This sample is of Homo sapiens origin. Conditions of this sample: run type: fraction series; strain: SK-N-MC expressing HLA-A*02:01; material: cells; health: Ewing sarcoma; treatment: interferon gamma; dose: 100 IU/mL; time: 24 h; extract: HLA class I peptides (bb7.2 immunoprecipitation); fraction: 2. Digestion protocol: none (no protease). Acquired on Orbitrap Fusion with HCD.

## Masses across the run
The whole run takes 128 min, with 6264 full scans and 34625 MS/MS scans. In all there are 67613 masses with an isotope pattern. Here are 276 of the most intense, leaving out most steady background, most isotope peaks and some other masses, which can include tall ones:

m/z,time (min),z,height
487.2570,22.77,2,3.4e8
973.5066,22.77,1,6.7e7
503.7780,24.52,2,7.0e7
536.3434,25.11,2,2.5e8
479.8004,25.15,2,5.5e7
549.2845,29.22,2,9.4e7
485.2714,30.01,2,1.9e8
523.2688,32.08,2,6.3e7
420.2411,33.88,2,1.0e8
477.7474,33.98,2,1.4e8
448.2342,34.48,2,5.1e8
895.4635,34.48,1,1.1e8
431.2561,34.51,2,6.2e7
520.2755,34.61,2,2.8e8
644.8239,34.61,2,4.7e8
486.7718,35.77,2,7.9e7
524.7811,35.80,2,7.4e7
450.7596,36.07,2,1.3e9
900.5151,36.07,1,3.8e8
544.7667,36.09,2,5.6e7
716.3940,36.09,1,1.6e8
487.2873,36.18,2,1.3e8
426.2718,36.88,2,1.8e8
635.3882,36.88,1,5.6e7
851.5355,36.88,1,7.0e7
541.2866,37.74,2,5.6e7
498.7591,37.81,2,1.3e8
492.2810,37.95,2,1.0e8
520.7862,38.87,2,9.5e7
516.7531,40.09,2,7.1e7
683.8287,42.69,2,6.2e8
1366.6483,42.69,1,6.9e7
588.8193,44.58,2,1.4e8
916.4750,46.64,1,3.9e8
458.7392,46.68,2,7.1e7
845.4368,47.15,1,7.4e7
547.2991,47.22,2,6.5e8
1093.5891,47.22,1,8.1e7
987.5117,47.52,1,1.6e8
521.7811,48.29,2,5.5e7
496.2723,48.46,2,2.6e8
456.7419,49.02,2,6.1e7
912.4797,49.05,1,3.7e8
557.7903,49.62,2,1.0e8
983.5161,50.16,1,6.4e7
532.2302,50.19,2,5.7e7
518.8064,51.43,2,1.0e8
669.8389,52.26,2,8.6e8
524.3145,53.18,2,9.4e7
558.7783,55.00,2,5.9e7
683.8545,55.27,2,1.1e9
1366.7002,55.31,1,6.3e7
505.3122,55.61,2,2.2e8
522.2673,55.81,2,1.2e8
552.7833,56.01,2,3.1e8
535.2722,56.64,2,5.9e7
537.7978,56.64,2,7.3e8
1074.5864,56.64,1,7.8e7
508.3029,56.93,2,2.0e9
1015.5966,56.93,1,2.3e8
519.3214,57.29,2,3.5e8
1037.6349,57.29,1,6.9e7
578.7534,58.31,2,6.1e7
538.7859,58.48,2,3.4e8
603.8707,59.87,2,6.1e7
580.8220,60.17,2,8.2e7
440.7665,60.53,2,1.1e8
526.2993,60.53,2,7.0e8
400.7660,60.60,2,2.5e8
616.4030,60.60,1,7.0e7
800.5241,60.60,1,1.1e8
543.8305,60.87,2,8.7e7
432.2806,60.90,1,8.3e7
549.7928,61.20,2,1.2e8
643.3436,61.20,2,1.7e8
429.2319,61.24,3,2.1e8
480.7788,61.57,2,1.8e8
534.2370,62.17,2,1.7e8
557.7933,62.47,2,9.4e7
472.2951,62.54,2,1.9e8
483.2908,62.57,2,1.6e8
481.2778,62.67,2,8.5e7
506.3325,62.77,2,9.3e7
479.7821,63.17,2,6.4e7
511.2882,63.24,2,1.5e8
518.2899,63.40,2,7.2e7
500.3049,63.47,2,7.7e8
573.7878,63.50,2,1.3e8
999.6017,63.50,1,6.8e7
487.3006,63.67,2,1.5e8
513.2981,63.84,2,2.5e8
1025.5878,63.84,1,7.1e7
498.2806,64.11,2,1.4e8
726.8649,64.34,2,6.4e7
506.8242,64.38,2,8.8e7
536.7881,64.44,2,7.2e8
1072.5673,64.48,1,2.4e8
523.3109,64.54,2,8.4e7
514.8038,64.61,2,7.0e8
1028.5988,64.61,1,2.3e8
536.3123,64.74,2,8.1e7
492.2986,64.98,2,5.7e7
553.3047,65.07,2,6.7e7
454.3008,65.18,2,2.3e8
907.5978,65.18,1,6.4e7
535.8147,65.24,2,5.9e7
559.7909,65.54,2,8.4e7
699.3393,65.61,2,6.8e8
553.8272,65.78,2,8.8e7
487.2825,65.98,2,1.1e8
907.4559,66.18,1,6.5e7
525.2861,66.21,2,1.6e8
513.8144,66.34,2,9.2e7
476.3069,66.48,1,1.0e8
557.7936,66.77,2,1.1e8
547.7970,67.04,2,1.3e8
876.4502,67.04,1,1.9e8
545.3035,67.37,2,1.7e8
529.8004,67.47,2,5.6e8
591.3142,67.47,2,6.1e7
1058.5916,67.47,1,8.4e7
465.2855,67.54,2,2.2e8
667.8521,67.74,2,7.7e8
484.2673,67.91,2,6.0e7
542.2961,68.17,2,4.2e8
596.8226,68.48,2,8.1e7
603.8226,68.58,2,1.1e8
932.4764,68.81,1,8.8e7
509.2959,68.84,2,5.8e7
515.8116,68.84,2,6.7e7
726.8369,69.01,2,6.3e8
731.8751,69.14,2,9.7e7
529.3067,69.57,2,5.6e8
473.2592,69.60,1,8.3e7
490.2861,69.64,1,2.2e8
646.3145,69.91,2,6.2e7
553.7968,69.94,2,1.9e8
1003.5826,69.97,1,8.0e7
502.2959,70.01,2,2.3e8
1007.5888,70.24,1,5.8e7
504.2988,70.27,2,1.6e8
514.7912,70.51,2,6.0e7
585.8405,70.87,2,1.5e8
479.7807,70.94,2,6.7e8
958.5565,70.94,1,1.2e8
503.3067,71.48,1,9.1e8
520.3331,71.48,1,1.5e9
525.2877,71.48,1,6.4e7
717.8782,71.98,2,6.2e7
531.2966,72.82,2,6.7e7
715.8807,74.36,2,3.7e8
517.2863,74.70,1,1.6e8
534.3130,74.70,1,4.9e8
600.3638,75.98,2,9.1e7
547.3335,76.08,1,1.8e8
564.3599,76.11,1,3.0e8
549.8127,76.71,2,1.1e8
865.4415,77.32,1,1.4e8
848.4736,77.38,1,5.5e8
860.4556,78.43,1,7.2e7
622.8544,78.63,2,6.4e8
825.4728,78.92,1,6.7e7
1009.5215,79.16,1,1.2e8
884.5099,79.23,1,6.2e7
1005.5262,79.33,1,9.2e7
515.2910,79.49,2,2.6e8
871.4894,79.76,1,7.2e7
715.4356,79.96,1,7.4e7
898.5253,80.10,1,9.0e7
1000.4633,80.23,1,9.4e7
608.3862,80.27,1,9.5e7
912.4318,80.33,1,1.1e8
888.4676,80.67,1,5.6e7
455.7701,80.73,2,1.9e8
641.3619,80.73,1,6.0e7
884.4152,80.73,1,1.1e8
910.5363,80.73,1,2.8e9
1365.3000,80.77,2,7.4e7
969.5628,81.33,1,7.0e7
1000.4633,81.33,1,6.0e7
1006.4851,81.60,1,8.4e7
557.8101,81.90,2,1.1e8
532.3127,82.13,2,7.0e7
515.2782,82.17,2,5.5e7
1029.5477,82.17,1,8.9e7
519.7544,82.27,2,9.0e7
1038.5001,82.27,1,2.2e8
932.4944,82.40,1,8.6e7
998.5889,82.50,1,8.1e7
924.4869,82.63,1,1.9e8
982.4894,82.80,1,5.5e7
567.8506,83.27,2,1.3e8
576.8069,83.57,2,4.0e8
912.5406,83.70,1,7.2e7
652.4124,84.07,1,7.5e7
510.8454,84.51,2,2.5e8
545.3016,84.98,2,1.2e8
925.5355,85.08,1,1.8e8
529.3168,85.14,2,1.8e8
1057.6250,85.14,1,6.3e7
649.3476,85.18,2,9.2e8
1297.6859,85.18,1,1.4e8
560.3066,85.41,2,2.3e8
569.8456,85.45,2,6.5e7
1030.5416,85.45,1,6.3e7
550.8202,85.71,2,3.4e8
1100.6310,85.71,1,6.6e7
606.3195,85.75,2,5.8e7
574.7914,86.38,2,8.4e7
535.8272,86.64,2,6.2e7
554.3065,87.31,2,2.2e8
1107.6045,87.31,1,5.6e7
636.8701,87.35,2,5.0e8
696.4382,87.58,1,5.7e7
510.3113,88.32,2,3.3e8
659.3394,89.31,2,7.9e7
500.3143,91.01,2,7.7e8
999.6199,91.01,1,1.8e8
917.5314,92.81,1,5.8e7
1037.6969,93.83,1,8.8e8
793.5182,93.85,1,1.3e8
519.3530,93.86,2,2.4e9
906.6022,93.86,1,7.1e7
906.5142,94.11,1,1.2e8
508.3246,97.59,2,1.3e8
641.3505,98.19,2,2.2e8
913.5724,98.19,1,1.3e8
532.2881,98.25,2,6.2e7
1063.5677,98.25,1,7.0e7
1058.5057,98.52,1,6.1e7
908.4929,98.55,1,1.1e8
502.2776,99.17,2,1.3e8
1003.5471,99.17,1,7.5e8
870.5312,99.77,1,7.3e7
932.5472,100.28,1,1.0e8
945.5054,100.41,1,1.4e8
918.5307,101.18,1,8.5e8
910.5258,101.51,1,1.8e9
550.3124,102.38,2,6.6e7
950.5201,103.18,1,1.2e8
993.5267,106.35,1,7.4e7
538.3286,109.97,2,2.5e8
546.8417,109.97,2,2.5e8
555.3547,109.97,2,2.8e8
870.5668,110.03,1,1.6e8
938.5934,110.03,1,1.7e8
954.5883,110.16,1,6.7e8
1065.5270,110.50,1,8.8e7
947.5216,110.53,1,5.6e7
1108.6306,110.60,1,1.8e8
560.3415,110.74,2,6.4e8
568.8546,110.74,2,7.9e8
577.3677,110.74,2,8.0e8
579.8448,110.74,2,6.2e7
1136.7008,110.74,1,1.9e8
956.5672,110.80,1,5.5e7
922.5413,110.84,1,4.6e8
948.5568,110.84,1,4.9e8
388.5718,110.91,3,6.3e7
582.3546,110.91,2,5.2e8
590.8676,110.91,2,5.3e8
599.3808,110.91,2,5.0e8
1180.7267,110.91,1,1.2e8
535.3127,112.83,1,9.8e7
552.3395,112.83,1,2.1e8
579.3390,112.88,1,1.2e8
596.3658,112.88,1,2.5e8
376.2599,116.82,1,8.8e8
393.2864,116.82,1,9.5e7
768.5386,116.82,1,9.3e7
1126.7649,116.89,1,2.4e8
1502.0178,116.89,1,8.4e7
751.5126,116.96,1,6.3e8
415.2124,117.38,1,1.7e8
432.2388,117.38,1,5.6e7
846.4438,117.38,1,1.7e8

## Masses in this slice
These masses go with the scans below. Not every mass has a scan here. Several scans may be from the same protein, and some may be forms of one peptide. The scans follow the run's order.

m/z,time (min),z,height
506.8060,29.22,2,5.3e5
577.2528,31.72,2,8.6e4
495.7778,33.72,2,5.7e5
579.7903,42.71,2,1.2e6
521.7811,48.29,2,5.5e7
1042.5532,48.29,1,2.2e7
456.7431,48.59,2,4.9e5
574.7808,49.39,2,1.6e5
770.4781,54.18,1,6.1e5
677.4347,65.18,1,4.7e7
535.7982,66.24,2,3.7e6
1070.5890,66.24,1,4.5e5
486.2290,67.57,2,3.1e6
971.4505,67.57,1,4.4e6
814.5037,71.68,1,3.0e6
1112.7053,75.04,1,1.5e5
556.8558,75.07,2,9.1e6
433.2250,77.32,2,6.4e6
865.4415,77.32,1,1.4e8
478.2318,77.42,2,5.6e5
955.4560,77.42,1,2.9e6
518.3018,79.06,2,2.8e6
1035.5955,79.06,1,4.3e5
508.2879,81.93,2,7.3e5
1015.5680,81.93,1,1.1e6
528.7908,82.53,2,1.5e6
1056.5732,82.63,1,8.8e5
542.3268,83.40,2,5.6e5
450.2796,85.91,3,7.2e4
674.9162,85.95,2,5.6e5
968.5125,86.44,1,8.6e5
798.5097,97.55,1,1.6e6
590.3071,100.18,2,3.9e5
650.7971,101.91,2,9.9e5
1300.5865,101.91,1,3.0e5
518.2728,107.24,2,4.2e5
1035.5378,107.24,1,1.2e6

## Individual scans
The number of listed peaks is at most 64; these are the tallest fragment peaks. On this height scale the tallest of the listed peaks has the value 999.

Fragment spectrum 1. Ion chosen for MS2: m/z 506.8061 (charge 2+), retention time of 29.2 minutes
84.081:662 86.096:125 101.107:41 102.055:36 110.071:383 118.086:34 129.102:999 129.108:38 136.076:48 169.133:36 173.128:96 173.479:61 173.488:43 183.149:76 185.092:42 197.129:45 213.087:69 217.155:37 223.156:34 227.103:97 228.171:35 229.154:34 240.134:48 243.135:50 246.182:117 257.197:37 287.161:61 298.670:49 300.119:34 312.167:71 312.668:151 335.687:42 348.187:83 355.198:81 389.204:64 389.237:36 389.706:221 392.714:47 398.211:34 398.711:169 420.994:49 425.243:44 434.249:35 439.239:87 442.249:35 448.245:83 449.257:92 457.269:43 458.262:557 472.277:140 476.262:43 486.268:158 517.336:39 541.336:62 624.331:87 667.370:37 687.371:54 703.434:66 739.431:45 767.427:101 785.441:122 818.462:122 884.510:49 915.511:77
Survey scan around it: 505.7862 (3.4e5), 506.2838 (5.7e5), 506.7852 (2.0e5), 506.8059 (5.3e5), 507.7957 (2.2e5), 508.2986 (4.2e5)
Sequence: KVLAEPEKV (high, 90%)
Identified fragments: {"118.086": "y1", "246.182": "y2", "472.277": "y4", "785.441": "y7", "884.510": "y8", "228.171": "b2", "541.336": "b5", "767.427": "b7", "229.154": "y2-NH3", "434.249": "y8-NH3++", "101.107": "a1", "739.431": "a7", "84.081": "Imm-K-NH3", "86.096": "Imm-L/I", "102.055": "Imm-E"}
Likely co-fragmented peptide: VPDSVKKEL [z=2] - b2 197.129, y3 389.237, y4 517.336, y6 703.434, y7 818.462, y8 915.511

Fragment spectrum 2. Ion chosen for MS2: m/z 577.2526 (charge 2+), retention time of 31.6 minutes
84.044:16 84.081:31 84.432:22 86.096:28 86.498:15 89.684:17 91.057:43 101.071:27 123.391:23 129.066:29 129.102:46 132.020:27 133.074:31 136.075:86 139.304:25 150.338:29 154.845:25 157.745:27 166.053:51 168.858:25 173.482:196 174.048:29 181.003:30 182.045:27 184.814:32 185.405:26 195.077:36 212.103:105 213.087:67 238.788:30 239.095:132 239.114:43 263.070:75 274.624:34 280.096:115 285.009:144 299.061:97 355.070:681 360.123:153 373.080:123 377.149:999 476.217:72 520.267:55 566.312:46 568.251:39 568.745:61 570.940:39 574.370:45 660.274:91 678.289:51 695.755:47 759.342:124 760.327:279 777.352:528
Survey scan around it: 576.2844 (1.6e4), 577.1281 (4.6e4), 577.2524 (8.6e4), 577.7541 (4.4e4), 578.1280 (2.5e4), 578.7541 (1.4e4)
Sequence: QQYGSNVPNM(ox) (high, 90%)
Identified fragments: {"166.053": "y1", "280.096": "y2", "377.149": "y3", "476.217": "y4", "678.289": "b6", "777.352": "b7", "263.070": "y2-NH3", "360.123": "y3-NH3", "239.114": "b2-H2O", "660.274": "b6-H2O", "759.342": "b7-H2O", "760.327": "b7-NH3", "101.071": "a1", "568.251": "precursor-H2O++", "212.103": "int(PN)", "84.044": "Imm-Q-NH3", "136.075": "Imm-Y"}

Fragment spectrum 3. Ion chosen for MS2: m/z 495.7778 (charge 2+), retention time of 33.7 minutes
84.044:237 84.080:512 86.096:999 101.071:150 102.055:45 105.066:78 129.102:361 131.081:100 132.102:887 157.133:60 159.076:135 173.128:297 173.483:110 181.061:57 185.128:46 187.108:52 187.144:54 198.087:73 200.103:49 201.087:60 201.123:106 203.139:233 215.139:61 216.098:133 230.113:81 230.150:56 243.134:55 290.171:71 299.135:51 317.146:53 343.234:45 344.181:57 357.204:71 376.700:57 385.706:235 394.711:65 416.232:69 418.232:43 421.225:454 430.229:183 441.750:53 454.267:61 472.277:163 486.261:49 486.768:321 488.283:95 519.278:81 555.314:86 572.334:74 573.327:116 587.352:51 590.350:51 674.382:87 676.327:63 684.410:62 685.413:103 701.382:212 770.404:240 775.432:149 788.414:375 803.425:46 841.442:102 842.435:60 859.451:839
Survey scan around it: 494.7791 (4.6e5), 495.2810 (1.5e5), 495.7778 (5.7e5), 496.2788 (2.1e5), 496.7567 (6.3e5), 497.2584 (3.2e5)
Sequence: KTLETQSAL (very high, 99%)
Identified fragments: {"132.102": "y1", "203.139": "y2", "290.171": "y3", "418.232": "y4", "519.278": "y5", "230.150": "b2", "343.234": "b3", "472.277": "b4", "573.327": "b5", "701.382": "b6", "788.414": "b7", "394.711": "b7++", "859.451": "b8", "430.229": "b8++", "185.128": "y2-H2O", "454.267": "b4-H2O", "555.314": "b5-H2O", "770.404": "b7-H2O", "385.706": "b7-H2O++", "841.442": "b8-H2O", "421.225": "b8-H2O++", "486.768": "precursor-H2O++", "131.081": "int(SA-CO)", "159.076": "int(SA)", "187.144": "int(TL-CO)", "198.087": "int(QS-H2O)", "215.139": "int(TL)", "216.098": "int(QS)", "230.113": "int(TQ)", "243.134": "int(LE)", "299.135": "int(TQS-H2O)", "317.146": "int(TQS)", "344.181": "int(TLE)", "84.044": "Imm-E-H2O", "84.080": "Imm-K-NH3", "86.096": "Imm-L/I", "101.071": "Imm-Q", "102.055": "Imm-E"}

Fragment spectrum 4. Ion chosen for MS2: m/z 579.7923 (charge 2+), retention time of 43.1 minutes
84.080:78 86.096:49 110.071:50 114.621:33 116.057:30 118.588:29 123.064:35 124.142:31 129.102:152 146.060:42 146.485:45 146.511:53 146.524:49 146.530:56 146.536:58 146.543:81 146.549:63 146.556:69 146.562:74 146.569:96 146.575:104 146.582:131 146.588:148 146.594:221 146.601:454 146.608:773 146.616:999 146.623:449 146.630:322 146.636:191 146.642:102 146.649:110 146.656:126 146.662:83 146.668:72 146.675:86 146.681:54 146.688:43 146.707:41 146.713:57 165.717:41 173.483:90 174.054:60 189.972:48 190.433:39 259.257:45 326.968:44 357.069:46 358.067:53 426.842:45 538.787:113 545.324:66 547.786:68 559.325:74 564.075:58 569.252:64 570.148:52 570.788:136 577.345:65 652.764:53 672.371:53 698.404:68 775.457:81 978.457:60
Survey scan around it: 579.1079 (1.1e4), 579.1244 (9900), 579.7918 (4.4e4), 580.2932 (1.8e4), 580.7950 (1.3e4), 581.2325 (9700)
Sequence: not identified

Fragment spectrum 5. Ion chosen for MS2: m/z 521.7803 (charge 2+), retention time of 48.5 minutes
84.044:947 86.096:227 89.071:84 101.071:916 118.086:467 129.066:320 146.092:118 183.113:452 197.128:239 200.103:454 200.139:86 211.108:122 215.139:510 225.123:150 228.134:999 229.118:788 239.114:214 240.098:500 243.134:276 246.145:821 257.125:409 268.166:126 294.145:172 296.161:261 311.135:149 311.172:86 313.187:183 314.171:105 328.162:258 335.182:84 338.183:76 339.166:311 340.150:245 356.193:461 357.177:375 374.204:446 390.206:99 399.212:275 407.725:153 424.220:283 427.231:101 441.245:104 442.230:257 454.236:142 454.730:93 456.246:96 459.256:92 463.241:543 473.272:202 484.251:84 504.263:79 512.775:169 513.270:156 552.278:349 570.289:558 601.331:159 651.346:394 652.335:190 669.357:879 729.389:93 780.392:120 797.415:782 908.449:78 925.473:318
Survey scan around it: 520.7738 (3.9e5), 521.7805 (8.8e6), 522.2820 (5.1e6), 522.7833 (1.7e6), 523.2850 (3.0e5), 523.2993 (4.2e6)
Sequence: ELAQQVQQV (very high, 99%)
Identified fragments: {"118.086": "y1", "246.145": "y2", "374.204": "y3", "473.272": "y4", "601.331": "y5", "729.389": "y6", "243.134": "b2", "314.171": "b3", "442.230": "b4", "570.289": "b5", "669.357": "b6", "797.415": "b7", "925.473": "b8", "228.134": "y2-H2O", "229.118": "y2-NH3", "356.193": "y3-H2O", "357.177": "y3-NH3", "456.246": "y4-NH3", "225.123": "b2-H2O", "296.161": "b3-H2O", "424.220": "b4-H2O", "552.278": "b5-H2O", "651.346": "b6-H2O", "652.335": "b6-NH3", "780.392": "b7-NH3", "908.449": "b8-NH3", "215.139": "a2", "512.775": "precursor-H2O++", "513.270": "precursor-NH3++", "200.103": "int(AQ)", "257.125": "int(QQ)", "313.187": "int(LAQ)", "328.162": "int(AQQ)", "427.231": "int(AQQV)", "441.245": "int(LAQQ)", "484.251": "int(QQVQ)", "84.044": "Imm-E-H2O", "86.096": "Imm-L/I", "101.071": "Imm-Q"}

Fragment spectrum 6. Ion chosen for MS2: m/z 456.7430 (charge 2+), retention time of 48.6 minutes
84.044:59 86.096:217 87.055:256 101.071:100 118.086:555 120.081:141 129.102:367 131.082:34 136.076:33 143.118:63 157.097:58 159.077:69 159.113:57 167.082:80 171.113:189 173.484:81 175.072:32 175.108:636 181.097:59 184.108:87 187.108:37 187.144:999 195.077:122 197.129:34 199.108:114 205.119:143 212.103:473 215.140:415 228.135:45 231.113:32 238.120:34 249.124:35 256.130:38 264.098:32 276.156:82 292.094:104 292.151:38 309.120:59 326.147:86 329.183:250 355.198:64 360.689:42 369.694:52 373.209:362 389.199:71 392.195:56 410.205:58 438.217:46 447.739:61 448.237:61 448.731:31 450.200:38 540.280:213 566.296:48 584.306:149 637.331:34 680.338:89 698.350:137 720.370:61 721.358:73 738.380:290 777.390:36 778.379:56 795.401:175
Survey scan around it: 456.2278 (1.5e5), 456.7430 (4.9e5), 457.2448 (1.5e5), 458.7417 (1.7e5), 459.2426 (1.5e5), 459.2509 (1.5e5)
Sequence: TLNPNPTGV (very high, 99%)
Identified fragments: {"118.086": "y1", "175.108": "y2", "276.156": "y3", "373.209": "y4", "584.306": "y6", "698.350": "y7", "215.140": "b2", "329.183": "b3", "540.280": "b5", "637.331": "b6", "738.380": "b7", "795.401": "b8", "157.097": "y2-H2O", "355.198": "y4-H2O", "566.296": "y6-H2O", "680.338": "y7-H2O", "197.129": "b2-H2O", "720.370": "b7-H2O", "721.358": "b7-NH3", "777.390": "b8-H2O", "778.379": "b8-NH3", "187.144": "a2", "447.739": "precursor-H2O++", "131.082": "int(TG-CO)", "159.077": "int(TG)", "171.113": "int(PT-CO)", "181.097": "int(PT-H2O)", "184.108": "int(NP-CO)", "199.108": "int(PT)", "212.103": "int(NP)", "228.135": "int(LN)", "238.120": "int(PTG-H2O)", "256.130": "int(PTG)", "326.147": "int(NPN)", "410.205": "int(PNPT)", "86.096": "Imm-L/I", "87.055": "Imm-N", "448.237": "precursor-H2O++ isotope"}

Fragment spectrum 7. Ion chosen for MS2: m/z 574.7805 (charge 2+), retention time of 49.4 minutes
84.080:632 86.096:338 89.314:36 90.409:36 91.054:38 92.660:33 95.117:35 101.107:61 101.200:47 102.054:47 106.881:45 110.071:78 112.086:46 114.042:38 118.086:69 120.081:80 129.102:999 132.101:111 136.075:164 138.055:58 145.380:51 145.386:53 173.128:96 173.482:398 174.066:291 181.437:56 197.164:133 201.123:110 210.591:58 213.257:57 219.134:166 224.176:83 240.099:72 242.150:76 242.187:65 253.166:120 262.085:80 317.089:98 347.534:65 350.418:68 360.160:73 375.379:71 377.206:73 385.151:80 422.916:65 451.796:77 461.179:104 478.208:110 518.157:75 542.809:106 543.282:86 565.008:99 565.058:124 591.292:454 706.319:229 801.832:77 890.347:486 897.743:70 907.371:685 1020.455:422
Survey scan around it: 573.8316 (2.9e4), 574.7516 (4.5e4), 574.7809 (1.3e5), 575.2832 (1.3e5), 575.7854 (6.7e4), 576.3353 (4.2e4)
Sequence: unassigned

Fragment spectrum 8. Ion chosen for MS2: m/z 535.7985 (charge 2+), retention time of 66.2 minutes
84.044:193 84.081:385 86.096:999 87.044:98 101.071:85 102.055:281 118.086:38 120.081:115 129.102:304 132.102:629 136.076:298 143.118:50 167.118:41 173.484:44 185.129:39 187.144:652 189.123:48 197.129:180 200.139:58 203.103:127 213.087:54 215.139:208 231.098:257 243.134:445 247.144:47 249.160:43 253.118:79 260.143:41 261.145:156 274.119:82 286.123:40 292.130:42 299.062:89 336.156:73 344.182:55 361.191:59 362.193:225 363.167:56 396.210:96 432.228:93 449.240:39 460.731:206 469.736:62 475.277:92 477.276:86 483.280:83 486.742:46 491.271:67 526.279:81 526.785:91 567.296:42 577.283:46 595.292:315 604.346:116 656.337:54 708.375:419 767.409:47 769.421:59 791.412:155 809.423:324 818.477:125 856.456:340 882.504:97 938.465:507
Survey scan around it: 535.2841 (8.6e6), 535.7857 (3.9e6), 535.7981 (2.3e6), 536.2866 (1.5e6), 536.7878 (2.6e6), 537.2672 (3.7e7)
Sequence: TLGSFAKIYA (high, 90%)
Identified fragments: {"253.118": "y2", "856.456": "y8", "215.139": "b2", "818.477": "b8", "491.271": "b9++", "197.129": "b2-H2O", "187.144": "a2", "274.119": "int(GSF-H2O)", "292.130": "int(GSF)", "363.167": "int(GSFA)", "84.081": "Imm-K-NH3", "86.096": "Imm-L/I", "120.081": "Imm-F", "136.076": "Imm-Y"}
Likely co-fragmented peptide: KMTAYITEL [z=2] - y1 132.102, b2 260.143, y2 261.145, b3 361.191, y3 362.193, b4 432.228, y4 475.277, b5 595.292, b6 708.375, b7 809.423, b8 938.465

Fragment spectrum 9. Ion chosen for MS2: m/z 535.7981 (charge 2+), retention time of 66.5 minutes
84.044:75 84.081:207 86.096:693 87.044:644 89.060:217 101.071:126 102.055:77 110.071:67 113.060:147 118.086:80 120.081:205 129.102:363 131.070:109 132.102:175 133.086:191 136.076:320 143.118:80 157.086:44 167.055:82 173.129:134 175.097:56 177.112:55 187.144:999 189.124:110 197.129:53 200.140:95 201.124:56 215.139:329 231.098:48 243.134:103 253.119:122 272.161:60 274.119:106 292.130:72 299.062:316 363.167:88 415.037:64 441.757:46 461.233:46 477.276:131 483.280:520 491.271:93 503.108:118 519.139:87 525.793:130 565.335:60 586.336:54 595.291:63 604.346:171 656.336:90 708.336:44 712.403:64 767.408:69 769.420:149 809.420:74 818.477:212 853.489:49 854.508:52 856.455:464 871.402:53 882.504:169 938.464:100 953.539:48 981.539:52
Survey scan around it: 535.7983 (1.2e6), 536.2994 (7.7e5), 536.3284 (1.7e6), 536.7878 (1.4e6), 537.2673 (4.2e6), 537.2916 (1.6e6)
Same precursor as scan 8 and at about the same time. Recurring here: that scan's b2, b8, b9++, y2 and y8.
Sequence: TLGSFAKIYA (very high, 99%)
Identified fragments: {"253.119": "y2", "565.335": "y5", "712.403": "y6", "856.455": "y8", "215.139": "b2", "272.161": "b3", "818.477": "b8", "981.539": "b9", "491.271": "b9++", "477.276": "y4-NH3", "197.129": "b2-H2O", "187.144": "a2", "274.119": "int(GSF-H2O)", "292.130": "int(GSF)", "363.167": "int(GSFA)", "84.081": "Imm-K-NH3", "86.096": "Imm-L/I", "120.081": "Imm-F", "136.076": "Imm-Y"}

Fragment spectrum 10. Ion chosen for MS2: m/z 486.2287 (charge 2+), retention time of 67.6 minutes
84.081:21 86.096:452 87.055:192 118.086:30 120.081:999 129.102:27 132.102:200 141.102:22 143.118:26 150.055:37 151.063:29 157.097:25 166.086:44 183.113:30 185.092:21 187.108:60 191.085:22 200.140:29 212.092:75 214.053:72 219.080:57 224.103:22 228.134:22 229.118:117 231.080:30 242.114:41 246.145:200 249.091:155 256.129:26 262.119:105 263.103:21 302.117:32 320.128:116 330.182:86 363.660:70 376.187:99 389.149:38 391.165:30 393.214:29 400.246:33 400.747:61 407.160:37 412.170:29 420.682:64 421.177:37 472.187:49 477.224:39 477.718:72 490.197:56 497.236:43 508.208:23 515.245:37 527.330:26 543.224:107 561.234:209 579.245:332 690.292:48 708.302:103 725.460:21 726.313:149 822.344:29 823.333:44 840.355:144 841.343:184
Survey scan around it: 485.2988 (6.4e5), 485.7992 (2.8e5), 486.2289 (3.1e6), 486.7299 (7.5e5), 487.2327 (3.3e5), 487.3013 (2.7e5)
Sequence: TM(ox)ASTAFNL (very high, 99%)
Identified fragments: {"132.102": "y1", "246.145": "y2", "393.214": "y3", "249.091": "b2", "320.128": "b3", "407.160": "b4", "508.208": "b5", "579.245": "b6", "726.313": "b7", "840.355": "b8", "228.134": "y2-H2O", "229.118": "y2-NH3", "376.187": "y3-NH3", "185.092": "b2-CH4SO", "231.080": "b2-H2O", "256.129": "b3-CH4SO", "302.117": "b3-H2O", "389.149": "b4-H2O", "490.197": "b5-H2O", "515.245": "b6-CH4SO", "561.234": "b6-H2O", "708.302": "b7-H2O", "822.344": "b8-H2O", "823.333": "b8-NH3", "477.224": "precursor-H2O++", "477.718": "precursor-NH3++", "191.085": "int(M(ox)A-CO)", "219.080": "int(M(ox)A)", "262.119": "int(FN)", "86.096": "Imm-L/I", "87.055": "Imm-N", "120.081": "Imm-F"}

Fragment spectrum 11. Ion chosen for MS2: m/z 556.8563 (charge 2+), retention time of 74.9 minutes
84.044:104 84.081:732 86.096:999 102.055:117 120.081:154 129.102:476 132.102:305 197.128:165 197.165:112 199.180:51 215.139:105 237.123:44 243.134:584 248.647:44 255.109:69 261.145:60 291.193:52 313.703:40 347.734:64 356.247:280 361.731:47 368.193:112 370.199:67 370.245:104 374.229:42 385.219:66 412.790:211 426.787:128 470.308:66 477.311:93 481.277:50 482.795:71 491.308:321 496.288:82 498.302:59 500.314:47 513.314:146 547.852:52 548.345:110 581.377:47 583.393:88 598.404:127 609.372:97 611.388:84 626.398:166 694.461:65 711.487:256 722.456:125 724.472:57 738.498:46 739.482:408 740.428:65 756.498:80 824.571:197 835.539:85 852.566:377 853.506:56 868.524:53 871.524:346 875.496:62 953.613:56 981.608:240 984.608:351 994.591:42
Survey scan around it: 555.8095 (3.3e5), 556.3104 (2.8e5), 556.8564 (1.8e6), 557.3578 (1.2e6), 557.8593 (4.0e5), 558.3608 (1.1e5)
Sequence: KIDRLILEL (high, 85%); else KLDRLLLEL (very low, 10%)
These differ only by I and L, which have the same mass.
Identified fragments under the best match: {"132.102": "y1", "261.145": "y2", "374.229": "y3", "756.498": "y6", "871.524": "y7", "984.608": "y8", "513.314": "b4", "626.398": "b5", "313.703": "b5++", "739.482": "b6", "370.245": "b6++", "852.566": "b7", "426.787": "b7++", "981.608": "b8", "491.308": "b8++", "243.134": "y2-H2O", "853.506": "y7-H2O", "496.288": "b4-NH3", "248.647": "b4-NH3++", "609.372": "b5-NH3", "722.456": "b6-NH3", "361.731": "b6-NH3++", "835.539": "b7-NH3", "482.795": "b8-NH3++", "598.404": "a5", "711.487": "a6", "824.571": "a7", "953.613": "a8", "547.852": "precursor-H2O++", "548.345": "precursor-NH3++", "385.219": "int(IDR)", "498.302": "int(IDRL)", "84.044": "Imm-E-H2O", "84.081": "Imm-K-NH3", "86.096": "Imm-L/I", "102.055": "Imm-E"}

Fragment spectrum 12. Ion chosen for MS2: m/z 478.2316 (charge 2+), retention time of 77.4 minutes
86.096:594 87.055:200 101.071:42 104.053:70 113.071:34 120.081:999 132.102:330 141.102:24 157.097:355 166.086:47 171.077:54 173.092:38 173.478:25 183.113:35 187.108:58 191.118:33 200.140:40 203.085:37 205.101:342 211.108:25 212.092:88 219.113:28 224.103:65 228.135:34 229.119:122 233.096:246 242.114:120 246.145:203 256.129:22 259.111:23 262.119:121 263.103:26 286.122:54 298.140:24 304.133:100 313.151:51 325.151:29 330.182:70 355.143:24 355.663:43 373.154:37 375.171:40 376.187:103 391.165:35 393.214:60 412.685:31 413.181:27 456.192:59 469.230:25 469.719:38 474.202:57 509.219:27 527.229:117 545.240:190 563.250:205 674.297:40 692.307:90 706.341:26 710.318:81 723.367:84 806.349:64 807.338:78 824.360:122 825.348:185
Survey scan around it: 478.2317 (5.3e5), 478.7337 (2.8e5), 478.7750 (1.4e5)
Relative to scan 10, the neutral mass is about 15.99 Da lighter. The peaks in common include scan 10's y1, y2 and y3. Moved by the same mass: scan 10's b2 to 233.096, b3 to 304.133, b4 to 391.165, b6 to 563.250, b7 to 710.318.
Sequence: TMASTAFNL (very high, 99%)
Identified fragments: {"132.102": "y1", "246.145": "y2", "393.214": "y3", "723.367": "y7", "233.096": "b2", "304.133": "b3", "391.165": "b4", "563.250": "b6", "710.318": "b7", "824.360": "b8", "228.135": "y2-H2O", "229.119": "y2-NH3", "376.187": "y3-NH3", "706.341": "y7-NH3", "286.122": "b3-H2O", "373.154": "b4-H2O", "474.202": "b5-H2O", "545.240": "b6-H2O", "692.307": "b7-H2O", "806.349": "b8-H2O", "807.338": "b8-NH3", "205.101": "a2", "469.230": "precursor-H2O++", "469.719": "precursor-NH3++", "173.092": "int(TA)", "191.118": "int(AF-CO)", "203.085": "int(MA)", "219.113": "int(AF)", "262.119": "int(FN)", "86.096": "Imm-L/I", "87.055": "Imm-N", "104.053": "Imm-M", "120.081": "Imm-F"}

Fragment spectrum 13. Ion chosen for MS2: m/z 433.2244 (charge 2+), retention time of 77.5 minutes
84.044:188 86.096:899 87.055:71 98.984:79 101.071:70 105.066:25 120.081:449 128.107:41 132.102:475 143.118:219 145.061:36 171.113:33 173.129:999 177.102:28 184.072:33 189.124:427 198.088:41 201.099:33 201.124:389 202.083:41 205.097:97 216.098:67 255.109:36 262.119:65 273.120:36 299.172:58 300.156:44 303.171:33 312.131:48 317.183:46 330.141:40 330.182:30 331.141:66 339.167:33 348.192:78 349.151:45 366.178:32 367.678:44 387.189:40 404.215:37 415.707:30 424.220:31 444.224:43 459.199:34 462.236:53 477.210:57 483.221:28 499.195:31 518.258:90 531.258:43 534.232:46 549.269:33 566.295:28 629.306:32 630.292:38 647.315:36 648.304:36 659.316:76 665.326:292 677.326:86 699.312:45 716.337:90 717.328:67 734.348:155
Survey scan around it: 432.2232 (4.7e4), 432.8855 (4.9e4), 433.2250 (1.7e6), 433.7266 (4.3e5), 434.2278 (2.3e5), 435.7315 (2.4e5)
Sequence: SLFGGSQGL (very high, 99%)
Identified fragments: {"132.102": "y1", "189.124": "y2", "317.183": "y3", "404.215": "y4", "518.258": "y6", "665.326": "y7", "201.124": "b2", "348.192": "b3", "462.236": "b5", "549.269": "b6", "677.326": "b7", "734.348": "b8", "171.113": "y2-H2O", "299.172": "y3-H2O", "300.156": "y3-NH3", "387.189": "y4-NH3", "647.315": "y7-H2O", "648.304": "y7-NH3", "330.182": "b3-H2O", "444.224": "b5-H2O", "531.258": "b6-H2O", "659.316": "b7-H2O", "716.337": "b8-H2O", "717.328": "b8-NH3", "173.129": "a2", "424.220": "precursor-H2O++", "145.061": "int(GS)", "177.102": "int(FG-CO)", "184.072": "int(GGS-H2O)", "198.088": "int(SQ-H2O)", "202.083": "int(GGS)", "205.097": "int(FG)", "216.098": "int(SQ)", "255.109": "int(GSQ-H2O)", "262.119": "int(FGG)", "273.120": "int(GSQ)", "330.141": "int(GGSQ)", "349.151": "int(FGGS)", "84.044": "Imm-Q-NH3", "86.096": "Imm-L/I", "101.071": "Imm-Q", "120.081": "Imm-F"}

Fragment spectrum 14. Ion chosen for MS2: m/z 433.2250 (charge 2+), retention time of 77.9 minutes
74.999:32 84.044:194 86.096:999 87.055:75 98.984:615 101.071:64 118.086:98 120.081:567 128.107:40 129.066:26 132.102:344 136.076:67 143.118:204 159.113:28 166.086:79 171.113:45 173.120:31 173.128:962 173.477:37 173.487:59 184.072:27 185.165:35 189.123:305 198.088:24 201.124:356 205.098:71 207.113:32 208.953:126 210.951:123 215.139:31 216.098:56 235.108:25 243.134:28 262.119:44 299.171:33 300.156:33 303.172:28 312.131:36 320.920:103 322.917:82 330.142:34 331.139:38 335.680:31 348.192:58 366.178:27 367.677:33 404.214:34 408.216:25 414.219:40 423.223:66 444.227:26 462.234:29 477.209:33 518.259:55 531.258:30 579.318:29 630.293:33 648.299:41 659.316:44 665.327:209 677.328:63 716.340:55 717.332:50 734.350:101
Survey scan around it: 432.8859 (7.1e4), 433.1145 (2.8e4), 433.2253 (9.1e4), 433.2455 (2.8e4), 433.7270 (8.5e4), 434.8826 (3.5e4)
The same precursor as scan 13 and at about the same time. The peaks in common include scan 13's b5, b7, b8, y1, y2, y4, y6 and y7.
Sequence: SLFGGSQGL (very high, 99%)
Identified fragments: {"132.102": "y1", "189.123": "y2", "404.214": "y4", "518.259": "y6", "665.327": "y7", "201.124": "b2", "348.192": "b3", "462.234": "b5", "677.328": "b7", "734.350": "b8", "171.113": "y2-H2O", "299.171": "y3-H2O", "300.156": "y3-NH3", "648.299": "y7-NH3", "444.227": "b5-H2O", "531.258": "b6-H2O", "659.316": "b7-H2O", "716.340": "b8-H2O", "173.128": "a2", "198.088": "int(SQ-H2O)", "205.098": "int(FG)", "216.098": "int(SQ)", "262.119": "int(FGG)", "330.142": "int(GGSQ)", "84.044": "Imm-Q-NH3", "86.096": "Imm-L/I", "101.071": "Imm-Q", "120.081": "Imm-F"}

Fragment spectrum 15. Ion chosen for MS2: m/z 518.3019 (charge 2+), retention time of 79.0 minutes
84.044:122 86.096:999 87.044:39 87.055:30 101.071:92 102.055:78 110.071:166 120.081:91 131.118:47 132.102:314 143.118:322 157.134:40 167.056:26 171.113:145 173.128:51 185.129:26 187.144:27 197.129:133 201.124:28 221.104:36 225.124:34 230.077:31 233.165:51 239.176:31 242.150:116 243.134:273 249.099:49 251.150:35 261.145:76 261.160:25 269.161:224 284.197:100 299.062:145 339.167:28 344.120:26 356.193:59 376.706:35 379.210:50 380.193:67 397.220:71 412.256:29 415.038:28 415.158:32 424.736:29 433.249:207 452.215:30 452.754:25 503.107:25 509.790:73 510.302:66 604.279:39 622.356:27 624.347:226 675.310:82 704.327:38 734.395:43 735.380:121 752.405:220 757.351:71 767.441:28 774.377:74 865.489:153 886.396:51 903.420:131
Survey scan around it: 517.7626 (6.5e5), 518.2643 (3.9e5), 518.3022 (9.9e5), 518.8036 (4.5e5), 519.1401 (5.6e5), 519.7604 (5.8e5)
Sequence: GLLQNLQHL (very high, 99%)
Identified fragments: {"132.102": "y1", "269.161": "y2", "397.220": "y3", "510.302": "y4", "624.347": "y5", "752.405": "y6", "376.706": "y6++", "865.489": "y7", "433.249": "y7++", "171.113": "b2", "284.197": "b3", "412.256": "b4", "767.441": "b7", "452.754": "b8++", "251.150": "y2-H2O", "379.210": "y3-H2O", "380.193": "y3-NH3", "735.380": "y6-NH3", "424.736": "y7-NH3++", "622.356": "b6-NH3", "143.118": "a2", "509.790": "precursor-NH3++", "242.150": "int(LQ)", "356.193": "int(LQN)", "84.044": "Imm-Q-NH3", "86.096": "Imm-L/I", "87.055": "Imm-N", "101.071": "Imm-Q", "110.071": "Imm-H"}

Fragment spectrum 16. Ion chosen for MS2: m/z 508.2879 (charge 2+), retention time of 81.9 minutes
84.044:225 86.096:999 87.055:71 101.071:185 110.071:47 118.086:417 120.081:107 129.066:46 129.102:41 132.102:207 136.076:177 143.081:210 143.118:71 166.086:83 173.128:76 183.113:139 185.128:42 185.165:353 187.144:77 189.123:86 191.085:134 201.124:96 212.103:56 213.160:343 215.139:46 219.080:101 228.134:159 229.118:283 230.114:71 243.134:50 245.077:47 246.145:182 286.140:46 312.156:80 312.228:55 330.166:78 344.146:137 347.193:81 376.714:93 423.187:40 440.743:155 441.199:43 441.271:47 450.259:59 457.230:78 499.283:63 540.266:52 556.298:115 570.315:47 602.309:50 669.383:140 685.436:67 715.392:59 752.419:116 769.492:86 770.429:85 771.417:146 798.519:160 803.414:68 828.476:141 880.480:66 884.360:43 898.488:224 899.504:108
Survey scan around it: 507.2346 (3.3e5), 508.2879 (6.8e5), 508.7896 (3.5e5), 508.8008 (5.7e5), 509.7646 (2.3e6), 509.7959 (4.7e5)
Sequence: VLVEDLTQV (very high, 99%)
Identified fragments: {"118.086": "y1", "246.145": "y2", "347.193": "y3", "803.414": "y7", "213.160": "b2", "312.228": "b3", "441.271": "b4", "556.298": "b5", "669.383": "b6", "770.429": "b7", "898.488": "b8", "228.134": "y2-H2O", "229.118": "y2-NH3", "330.166": "y3-NH3", "752.419": "b7-H2O", "880.480": "b8-H2O", "185.165": "a2", "499.283": "precursor-H2O++", "187.144": "int(LT-CO)", "212.103": "int(TQ-H2O)", "215.139": "int(LT)", "230.114": "int(TQ)", "245.077": "int(ED)", "344.146": "int(VED)", "457.230": "int(LVED)", "84.044": "Imm-E-H2O", "86.096": "Imm-L/I", "101.071": "Imm-Q"}
Likely co-fragmented peptide: SMLNRILAV [z=2] - y2 189.123, b2 219.080, b5 602.309, y6 685.436, b6 715.392, y7 798.519, b7 828.476

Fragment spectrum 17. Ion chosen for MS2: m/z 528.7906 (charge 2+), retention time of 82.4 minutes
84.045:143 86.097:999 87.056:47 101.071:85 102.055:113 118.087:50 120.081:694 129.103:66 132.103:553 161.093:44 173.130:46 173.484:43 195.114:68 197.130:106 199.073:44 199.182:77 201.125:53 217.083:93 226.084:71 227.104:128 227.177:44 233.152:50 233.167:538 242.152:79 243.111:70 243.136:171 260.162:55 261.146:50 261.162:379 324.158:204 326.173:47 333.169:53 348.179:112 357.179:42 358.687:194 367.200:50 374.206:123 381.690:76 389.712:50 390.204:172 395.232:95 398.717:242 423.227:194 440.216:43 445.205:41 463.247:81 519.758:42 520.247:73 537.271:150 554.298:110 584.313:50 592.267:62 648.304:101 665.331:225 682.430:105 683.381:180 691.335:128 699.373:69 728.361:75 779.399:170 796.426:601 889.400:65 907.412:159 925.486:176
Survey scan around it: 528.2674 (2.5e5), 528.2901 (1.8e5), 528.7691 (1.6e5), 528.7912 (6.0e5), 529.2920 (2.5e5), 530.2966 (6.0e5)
Sequence: FLPPEVNQL (very high, 99%)
Identified fragments: {"132.103": "y1", "260.162": "y2", "374.206": "y3", "699.373": "y6", "796.426": "y7", "261.162": "b2", "584.313": "b5", "683.381": "b6", "925.486": "b8", "242.152": "y2-H2O", "243.136": "y2-NH3", "357.179": "y3-NH3", "779.399": "y7-NH3", "233.167": "a2", "195.114": "int(PP)", "227.104": "int(PE)", "243.111": "int(NQ)", "324.158": "int(PPE)", "326.173": "int(PEV)", "423.227": "int(PPEV)", "440.216": "int(PEVN)", "537.271": "int(PPEVN)", "665.331": "int(PPEVNQ)", "84.045": "Imm-E-H2O", "86.097": "Imm-L/I", "87.056": "Imm-N", "101.071": "Imm-Q", "102.055": "Imm-E", "120.081": "Imm-F"}

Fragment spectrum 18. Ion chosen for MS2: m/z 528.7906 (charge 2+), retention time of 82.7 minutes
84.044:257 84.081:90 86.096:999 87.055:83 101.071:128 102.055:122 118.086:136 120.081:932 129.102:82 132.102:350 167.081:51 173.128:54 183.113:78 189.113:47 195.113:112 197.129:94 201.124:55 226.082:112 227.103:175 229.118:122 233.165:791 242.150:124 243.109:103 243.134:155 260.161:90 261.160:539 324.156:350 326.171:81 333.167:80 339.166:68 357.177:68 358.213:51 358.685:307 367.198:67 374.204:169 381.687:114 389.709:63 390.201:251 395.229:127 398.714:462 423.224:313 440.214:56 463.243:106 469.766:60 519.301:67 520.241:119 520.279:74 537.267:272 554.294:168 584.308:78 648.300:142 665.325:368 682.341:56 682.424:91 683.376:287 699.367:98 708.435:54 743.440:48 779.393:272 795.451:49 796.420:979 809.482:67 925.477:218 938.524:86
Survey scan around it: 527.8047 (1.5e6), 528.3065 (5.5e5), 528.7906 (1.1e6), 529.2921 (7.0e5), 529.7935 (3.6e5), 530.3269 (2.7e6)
The same precursor as scan 17 and at about the same time. The peaks in common include scan 17's b5, b6, b8, y1, y2, y3, y6 and y7.
Sequence: FLPPEVNQL (very high, 99%)
Identified fragments: {"132.102": "y1", "260.161": "y2", "374.204": "y3", "699.367": "y6", "796.420": "y7", "261.160": "b2", "358.213": "b3", "584.308": "b5", "683.376": "b6", "925.477": "b8", "242.150": "y2-H2O", "243.134": "y2-NH3", "357.177": "y3-NH3", "682.341": "y6-NH3", "233.165": "a2", "520.279": "precursor-NH3++", "195.113": "int(PP)", "201.124": "int(EV-CO)", "227.103": "int(PE)", "229.118": "int(EV)", "243.109": "int(NQ)", "324.156": "int(PPE)", "326.171": "int(PEV)", "423.224": "int(PPEV)", "440.214": "int(PEVN)", "537.267": "int(PPEVN)", "665.325": "int(PPEVNQ)", "84.044": "Imm-E-H2O", "86.096": "Imm-L/I", "87.055": "Imm-N", "101.071": "Imm-Q", "102.055": "Imm-E", "120.081": "Imm-F"}

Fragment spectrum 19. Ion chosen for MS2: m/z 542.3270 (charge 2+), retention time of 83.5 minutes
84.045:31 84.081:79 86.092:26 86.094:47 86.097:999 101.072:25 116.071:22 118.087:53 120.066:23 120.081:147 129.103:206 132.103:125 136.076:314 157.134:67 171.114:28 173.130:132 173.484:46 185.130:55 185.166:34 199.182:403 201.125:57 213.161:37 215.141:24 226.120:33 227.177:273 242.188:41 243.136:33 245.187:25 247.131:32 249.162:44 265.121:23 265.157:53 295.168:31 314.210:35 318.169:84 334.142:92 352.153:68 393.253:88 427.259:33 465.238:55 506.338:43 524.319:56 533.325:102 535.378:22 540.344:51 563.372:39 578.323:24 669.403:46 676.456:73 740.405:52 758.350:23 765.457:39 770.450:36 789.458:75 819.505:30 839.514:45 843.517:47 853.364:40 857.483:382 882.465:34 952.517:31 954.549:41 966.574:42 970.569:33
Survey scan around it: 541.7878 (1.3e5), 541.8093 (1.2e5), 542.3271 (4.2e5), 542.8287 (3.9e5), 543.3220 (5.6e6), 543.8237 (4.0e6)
Sequence: LLSTYIKFV (very high, 99%)
Identified fragments: {"118.087": "y1", "265.157": "y2", "393.253": "y3", "506.338": "y4", "669.403": "y5", "770.450": "y6", "857.483": "y7", "970.569": "y8", "227.177": "b2", "314.210": "b3", "578.323": "b5", "819.505": "b7", "966.574": "b8", "199.182": "a2", "533.325": "precursor-H2O++", "173.130": "int(LS-CO)", "201.125": "int(LS)", "242.188": "int(IK)", "265.121": "int(TY)", "334.142": "int(STY-H2O)", "352.153": "int(STY)", "465.238": "int(LSTY)", "84.081": "Imm-K-NH3", "86.097": "Imm-L/I", "120.081": "Imm-F", "136.076": "Imm-Y"}

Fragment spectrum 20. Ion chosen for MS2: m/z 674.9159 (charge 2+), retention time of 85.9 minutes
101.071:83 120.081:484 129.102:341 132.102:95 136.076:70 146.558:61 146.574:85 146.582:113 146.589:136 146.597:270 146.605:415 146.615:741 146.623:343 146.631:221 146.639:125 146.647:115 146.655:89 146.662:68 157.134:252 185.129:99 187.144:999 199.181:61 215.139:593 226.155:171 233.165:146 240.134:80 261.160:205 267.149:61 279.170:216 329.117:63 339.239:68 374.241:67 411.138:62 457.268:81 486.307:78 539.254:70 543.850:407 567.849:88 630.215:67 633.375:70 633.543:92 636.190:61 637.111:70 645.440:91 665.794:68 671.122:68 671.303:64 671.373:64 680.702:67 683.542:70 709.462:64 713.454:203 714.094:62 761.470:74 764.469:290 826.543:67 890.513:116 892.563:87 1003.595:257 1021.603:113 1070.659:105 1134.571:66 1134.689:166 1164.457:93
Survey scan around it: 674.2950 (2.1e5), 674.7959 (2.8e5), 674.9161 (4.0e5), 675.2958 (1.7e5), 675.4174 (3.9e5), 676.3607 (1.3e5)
Sequence: TLLEKPKLFFI (very high, 98%)
Identified fragments: {"132.102": "y1", "279.170": "y2", "764.469": "y6", "892.563": "y7", "1021.603": "y8", "1134.689": "y9", "567.849": "y9++", "215.139": "b2", "457.268": "b4", "1070.659": "b9", "261.160": "y2-H2O", "1003.595": "y8-H2O", "187.144": "a2", "339.239": "int(PKL)", "486.307": "int(PKLF)", "633.375": "int(PKLFF)", "120.081": "Imm-F"}

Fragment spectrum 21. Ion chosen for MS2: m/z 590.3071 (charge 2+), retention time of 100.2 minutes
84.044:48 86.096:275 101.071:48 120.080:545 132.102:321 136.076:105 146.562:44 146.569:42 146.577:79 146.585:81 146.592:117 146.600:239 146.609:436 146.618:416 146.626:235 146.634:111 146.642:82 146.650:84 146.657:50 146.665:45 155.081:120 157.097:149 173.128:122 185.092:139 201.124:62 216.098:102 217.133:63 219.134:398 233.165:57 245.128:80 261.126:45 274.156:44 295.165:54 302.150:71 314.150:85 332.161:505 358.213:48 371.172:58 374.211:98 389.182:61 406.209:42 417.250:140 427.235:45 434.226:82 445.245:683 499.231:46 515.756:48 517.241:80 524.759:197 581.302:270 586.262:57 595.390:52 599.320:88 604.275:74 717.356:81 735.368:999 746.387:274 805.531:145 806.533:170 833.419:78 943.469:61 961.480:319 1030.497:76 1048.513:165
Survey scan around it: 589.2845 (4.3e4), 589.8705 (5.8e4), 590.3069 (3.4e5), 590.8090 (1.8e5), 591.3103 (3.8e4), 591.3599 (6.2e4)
Sequence: SPFLPGFSQSL (very high, 99%)
Identified fragments: {"132.102": "y1", "219.134": "y2", "434.226": "y4", "735.368": "y7", "185.092": "b2", "332.161": "b3", "445.245": "b4", "599.320": "b6", "746.387": "b7", "833.419": "b8", "961.480": "b9", "1048.513": "b10", "201.124": "y2-H2O", "717.356": "y7-H2O", "314.150": "b3-H2O", "427.235": "b4-H2O", "943.469": "b9-H2O", "1030.497": "b10-H2O", "157.097": "a2", "417.250": "a4", "155.081": "int(PG)", "216.098": "int(SQ)", "217.133": "int(PF-CO)", "245.128": "int(PF)", "302.150": "int(PGF)", "358.213": "int(PFL)", "389.182": "int(PGFS)", "517.241": "int(PGFSQ)", "604.275": "int(PGFSQS)", "84.044": "Imm-Q-NH3", "86.096": "Imm-L/I", "101.071": "Imm-Q", "120.080": "Imm-F"}

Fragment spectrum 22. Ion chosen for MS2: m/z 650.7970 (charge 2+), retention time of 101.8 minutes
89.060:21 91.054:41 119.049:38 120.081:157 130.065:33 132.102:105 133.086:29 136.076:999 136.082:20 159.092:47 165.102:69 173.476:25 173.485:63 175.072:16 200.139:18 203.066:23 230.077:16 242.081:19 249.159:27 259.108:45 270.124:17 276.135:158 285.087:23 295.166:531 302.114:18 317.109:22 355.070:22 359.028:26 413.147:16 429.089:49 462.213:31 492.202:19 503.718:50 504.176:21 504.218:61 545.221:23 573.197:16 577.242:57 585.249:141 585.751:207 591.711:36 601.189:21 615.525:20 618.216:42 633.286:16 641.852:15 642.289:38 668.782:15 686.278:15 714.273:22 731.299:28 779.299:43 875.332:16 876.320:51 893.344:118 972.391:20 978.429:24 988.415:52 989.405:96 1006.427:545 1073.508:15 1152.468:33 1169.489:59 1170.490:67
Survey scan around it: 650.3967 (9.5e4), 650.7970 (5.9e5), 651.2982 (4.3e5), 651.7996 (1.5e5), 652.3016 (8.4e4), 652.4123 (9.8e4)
Sequence: FQWDSDNIYL (very high, 99%)
Identified fragments: {"132.102": "y1", "295.166": "y2", "276.135": "b2", "462.213": "b3", "577.242": "b4", "779.299": "b6", "893.344": "b7", "1006.427": "b8", "1169.489": "b9", "259.108": "b2-NH3", "875.332": "b7-H2O", "876.320": "b7-NH3", "988.415": "b8-H2O", "989.405": "b8-NH3", "1152.468": "b9-NH3", "978.429": "a8", "642.289": "precursor-NH3++", "175.072": "int(DS-CO)", "203.066": "int(DS)", "230.077": "int(DN)", "302.114": "int(WD)", "317.109": "int(SDN)", "504.176": "int(WDSD)", "120.081": "Imm-F", "136.076": "Imm-Y", "159.092": "Imm-W", "1170.490": "b9 isotope"}

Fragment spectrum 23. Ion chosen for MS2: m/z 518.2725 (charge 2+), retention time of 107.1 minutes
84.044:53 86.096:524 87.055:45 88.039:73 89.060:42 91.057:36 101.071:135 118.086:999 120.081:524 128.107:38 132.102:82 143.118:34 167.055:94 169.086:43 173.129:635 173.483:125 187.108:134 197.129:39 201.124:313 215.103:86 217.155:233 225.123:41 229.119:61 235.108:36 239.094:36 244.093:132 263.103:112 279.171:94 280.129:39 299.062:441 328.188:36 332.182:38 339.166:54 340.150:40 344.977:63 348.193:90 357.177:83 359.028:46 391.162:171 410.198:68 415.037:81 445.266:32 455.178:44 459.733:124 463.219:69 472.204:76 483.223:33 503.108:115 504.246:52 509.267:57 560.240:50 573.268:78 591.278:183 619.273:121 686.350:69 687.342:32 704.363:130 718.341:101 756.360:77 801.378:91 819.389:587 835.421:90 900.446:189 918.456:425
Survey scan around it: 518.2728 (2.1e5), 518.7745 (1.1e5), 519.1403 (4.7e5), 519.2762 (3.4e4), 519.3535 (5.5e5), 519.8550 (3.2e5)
Sequence: SIFDQLDVV (very high, 99%)
Identified fragments: {"118.086": "y1", "217.155": "y2", "332.182": "y3", "445.266": "y4", "835.421": "y7", "201.124": "b2", "348.193": "b3", "463.219": "b4", "591.278": "b5", "704.363": "b6", "819.389": "b7", "918.456": "b8", "573.268": "b5-H2O", "686.350": "b6-H2O", "687.342": "b6-NH3", "801.378": "b7-H2O", "900.446": "b8-H2O", "173.129": "a2", "509.267": "precursor-H2O++", "187.108": "int(DV-CO)", "215.103": "int(DV)", "229.119": "int(LD)", "235.108": "int(FD-CO)", "244.093": "int(DQ)", "263.103": "int(FD)", "328.188": "int(LDV)", "357.177": "int(DQL)", "391.162": "int(FDQ)", "472.204": "int(DQLD)", "504.246": "int(IFDQ)", "84.044": "Imm-Q-NH3", "86.096": "Imm-L/I", "88.039": "Imm-D", "101.071": "Imm-Q", "120.081": "Imm-F"}

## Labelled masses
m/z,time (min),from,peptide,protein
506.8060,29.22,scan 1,KVLAEPEKV,LRRC8E
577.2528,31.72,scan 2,QQYGSNVPNM(ox),DDX5
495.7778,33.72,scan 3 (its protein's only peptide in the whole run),KTLETQSAL,SEC24A (rests on one peptide)
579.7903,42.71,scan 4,no label,-
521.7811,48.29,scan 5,ELAQQVQQV,DDX5 (or a close relative)
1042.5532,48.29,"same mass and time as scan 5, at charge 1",ELAQQVQQV,DDX5 (or a close relative)
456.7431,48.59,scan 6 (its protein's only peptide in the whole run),TLNPNPTGV,MAP2K4 (rests on one peptide)
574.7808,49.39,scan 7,no label,-
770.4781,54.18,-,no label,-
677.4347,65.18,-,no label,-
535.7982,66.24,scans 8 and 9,TLGSFAKIYA,EFTUD2
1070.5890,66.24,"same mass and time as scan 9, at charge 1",TLGSFAKIYA,EFTUD2
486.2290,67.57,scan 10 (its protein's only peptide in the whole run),TM(ox)ASTAFNL,GATD1 (rests on one peptide)
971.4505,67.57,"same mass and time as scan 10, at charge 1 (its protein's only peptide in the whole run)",TM(ox)ASTAFNL,GATD1 (rests on one peptide)
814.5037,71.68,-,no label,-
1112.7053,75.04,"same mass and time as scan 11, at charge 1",KIDRLILEL,EFTUD2 (or a close relative)
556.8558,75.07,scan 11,KIDRLILEL,EFTUD2 (or a close relative)
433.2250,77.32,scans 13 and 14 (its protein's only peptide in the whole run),SLFGGSQGL,RIPOR3 (rests on one peptide)
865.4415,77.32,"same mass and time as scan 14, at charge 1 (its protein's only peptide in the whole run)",SLFGGSQGL,RIPOR3 (rests on one peptide)
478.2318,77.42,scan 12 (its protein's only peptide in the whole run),TMASTAFNL,GATD1 (rests on one peptide)
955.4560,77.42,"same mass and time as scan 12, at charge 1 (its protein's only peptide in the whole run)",TMASTAFNL,GATD1 (rests on one peptide)
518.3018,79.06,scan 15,GLLQNLQHL,LRRC8E (or a close relative)
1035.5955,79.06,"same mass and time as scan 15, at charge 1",GLLQNLQHL,LRRC8E (or a close relative)
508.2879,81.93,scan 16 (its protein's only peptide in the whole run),VLVEDLTQV,ZSCAN22 (rests on one peptide)
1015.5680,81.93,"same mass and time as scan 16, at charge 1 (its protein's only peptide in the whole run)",VLVEDLTQV,ZSCAN22 (rests on one peptide)
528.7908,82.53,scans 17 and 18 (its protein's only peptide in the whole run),FLPPEVNQL,ZNF518A (rests on one peptide)
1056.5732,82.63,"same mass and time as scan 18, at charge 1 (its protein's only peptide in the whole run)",FLPPEVNQL,ZNF518A (rests on one peptide)
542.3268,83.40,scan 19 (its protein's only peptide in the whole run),LLSTYIKFV,AP2A2 (rests on one peptide)
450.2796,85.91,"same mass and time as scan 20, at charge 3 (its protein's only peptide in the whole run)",TLLEKPKLFFI,CASP7 (rests on one peptide)
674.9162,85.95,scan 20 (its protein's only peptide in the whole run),TLLEKPKLFFI,CASP7 (rests on one peptide)
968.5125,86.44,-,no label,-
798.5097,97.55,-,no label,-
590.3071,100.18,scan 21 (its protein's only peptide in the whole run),SPFLPGFSQSL,DDIT4 (rests on one peptide)
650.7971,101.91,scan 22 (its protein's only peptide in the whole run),FQWDSDNIYL,ULK3 (rests on one peptide)
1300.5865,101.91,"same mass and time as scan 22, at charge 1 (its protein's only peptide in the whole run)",FQWDSDNIYL,ULK3 (rests on one peptide)
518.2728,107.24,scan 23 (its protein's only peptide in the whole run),SIFDQLDVV,MPP1 (rests on one peptide)
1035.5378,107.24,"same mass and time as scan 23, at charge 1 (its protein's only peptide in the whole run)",SIFDQLDVV,MPP1 (rests on one peptide)

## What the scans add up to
- Scans 1 and 15: 2 peptides of Volume-regulated anion channel subunit LRRC8E (LRRC8E, Q6NSJ5). These scans cover residues 205-213 and 696-704 of its 796 residues. 1 of the peptides could also come from a close relative.
- Scans 2 and 5: 2 peptides of Probable ATP-dependent RNA helicase DDX5 (DDX5, P17844). These scans cover residues 178-186 and 575-584 of its 614 residues. 1 of the peptides could also come from a close relative.
- Scans 8, 9 and 11: 2 peptides of 116 kDa U5 small nuclear ribonucleoprotein component (EFTUD2, Q15029). These scans cover residues 259-267 and 319-328 of its 972 residues. 1 of the peptides could also come from a close relative.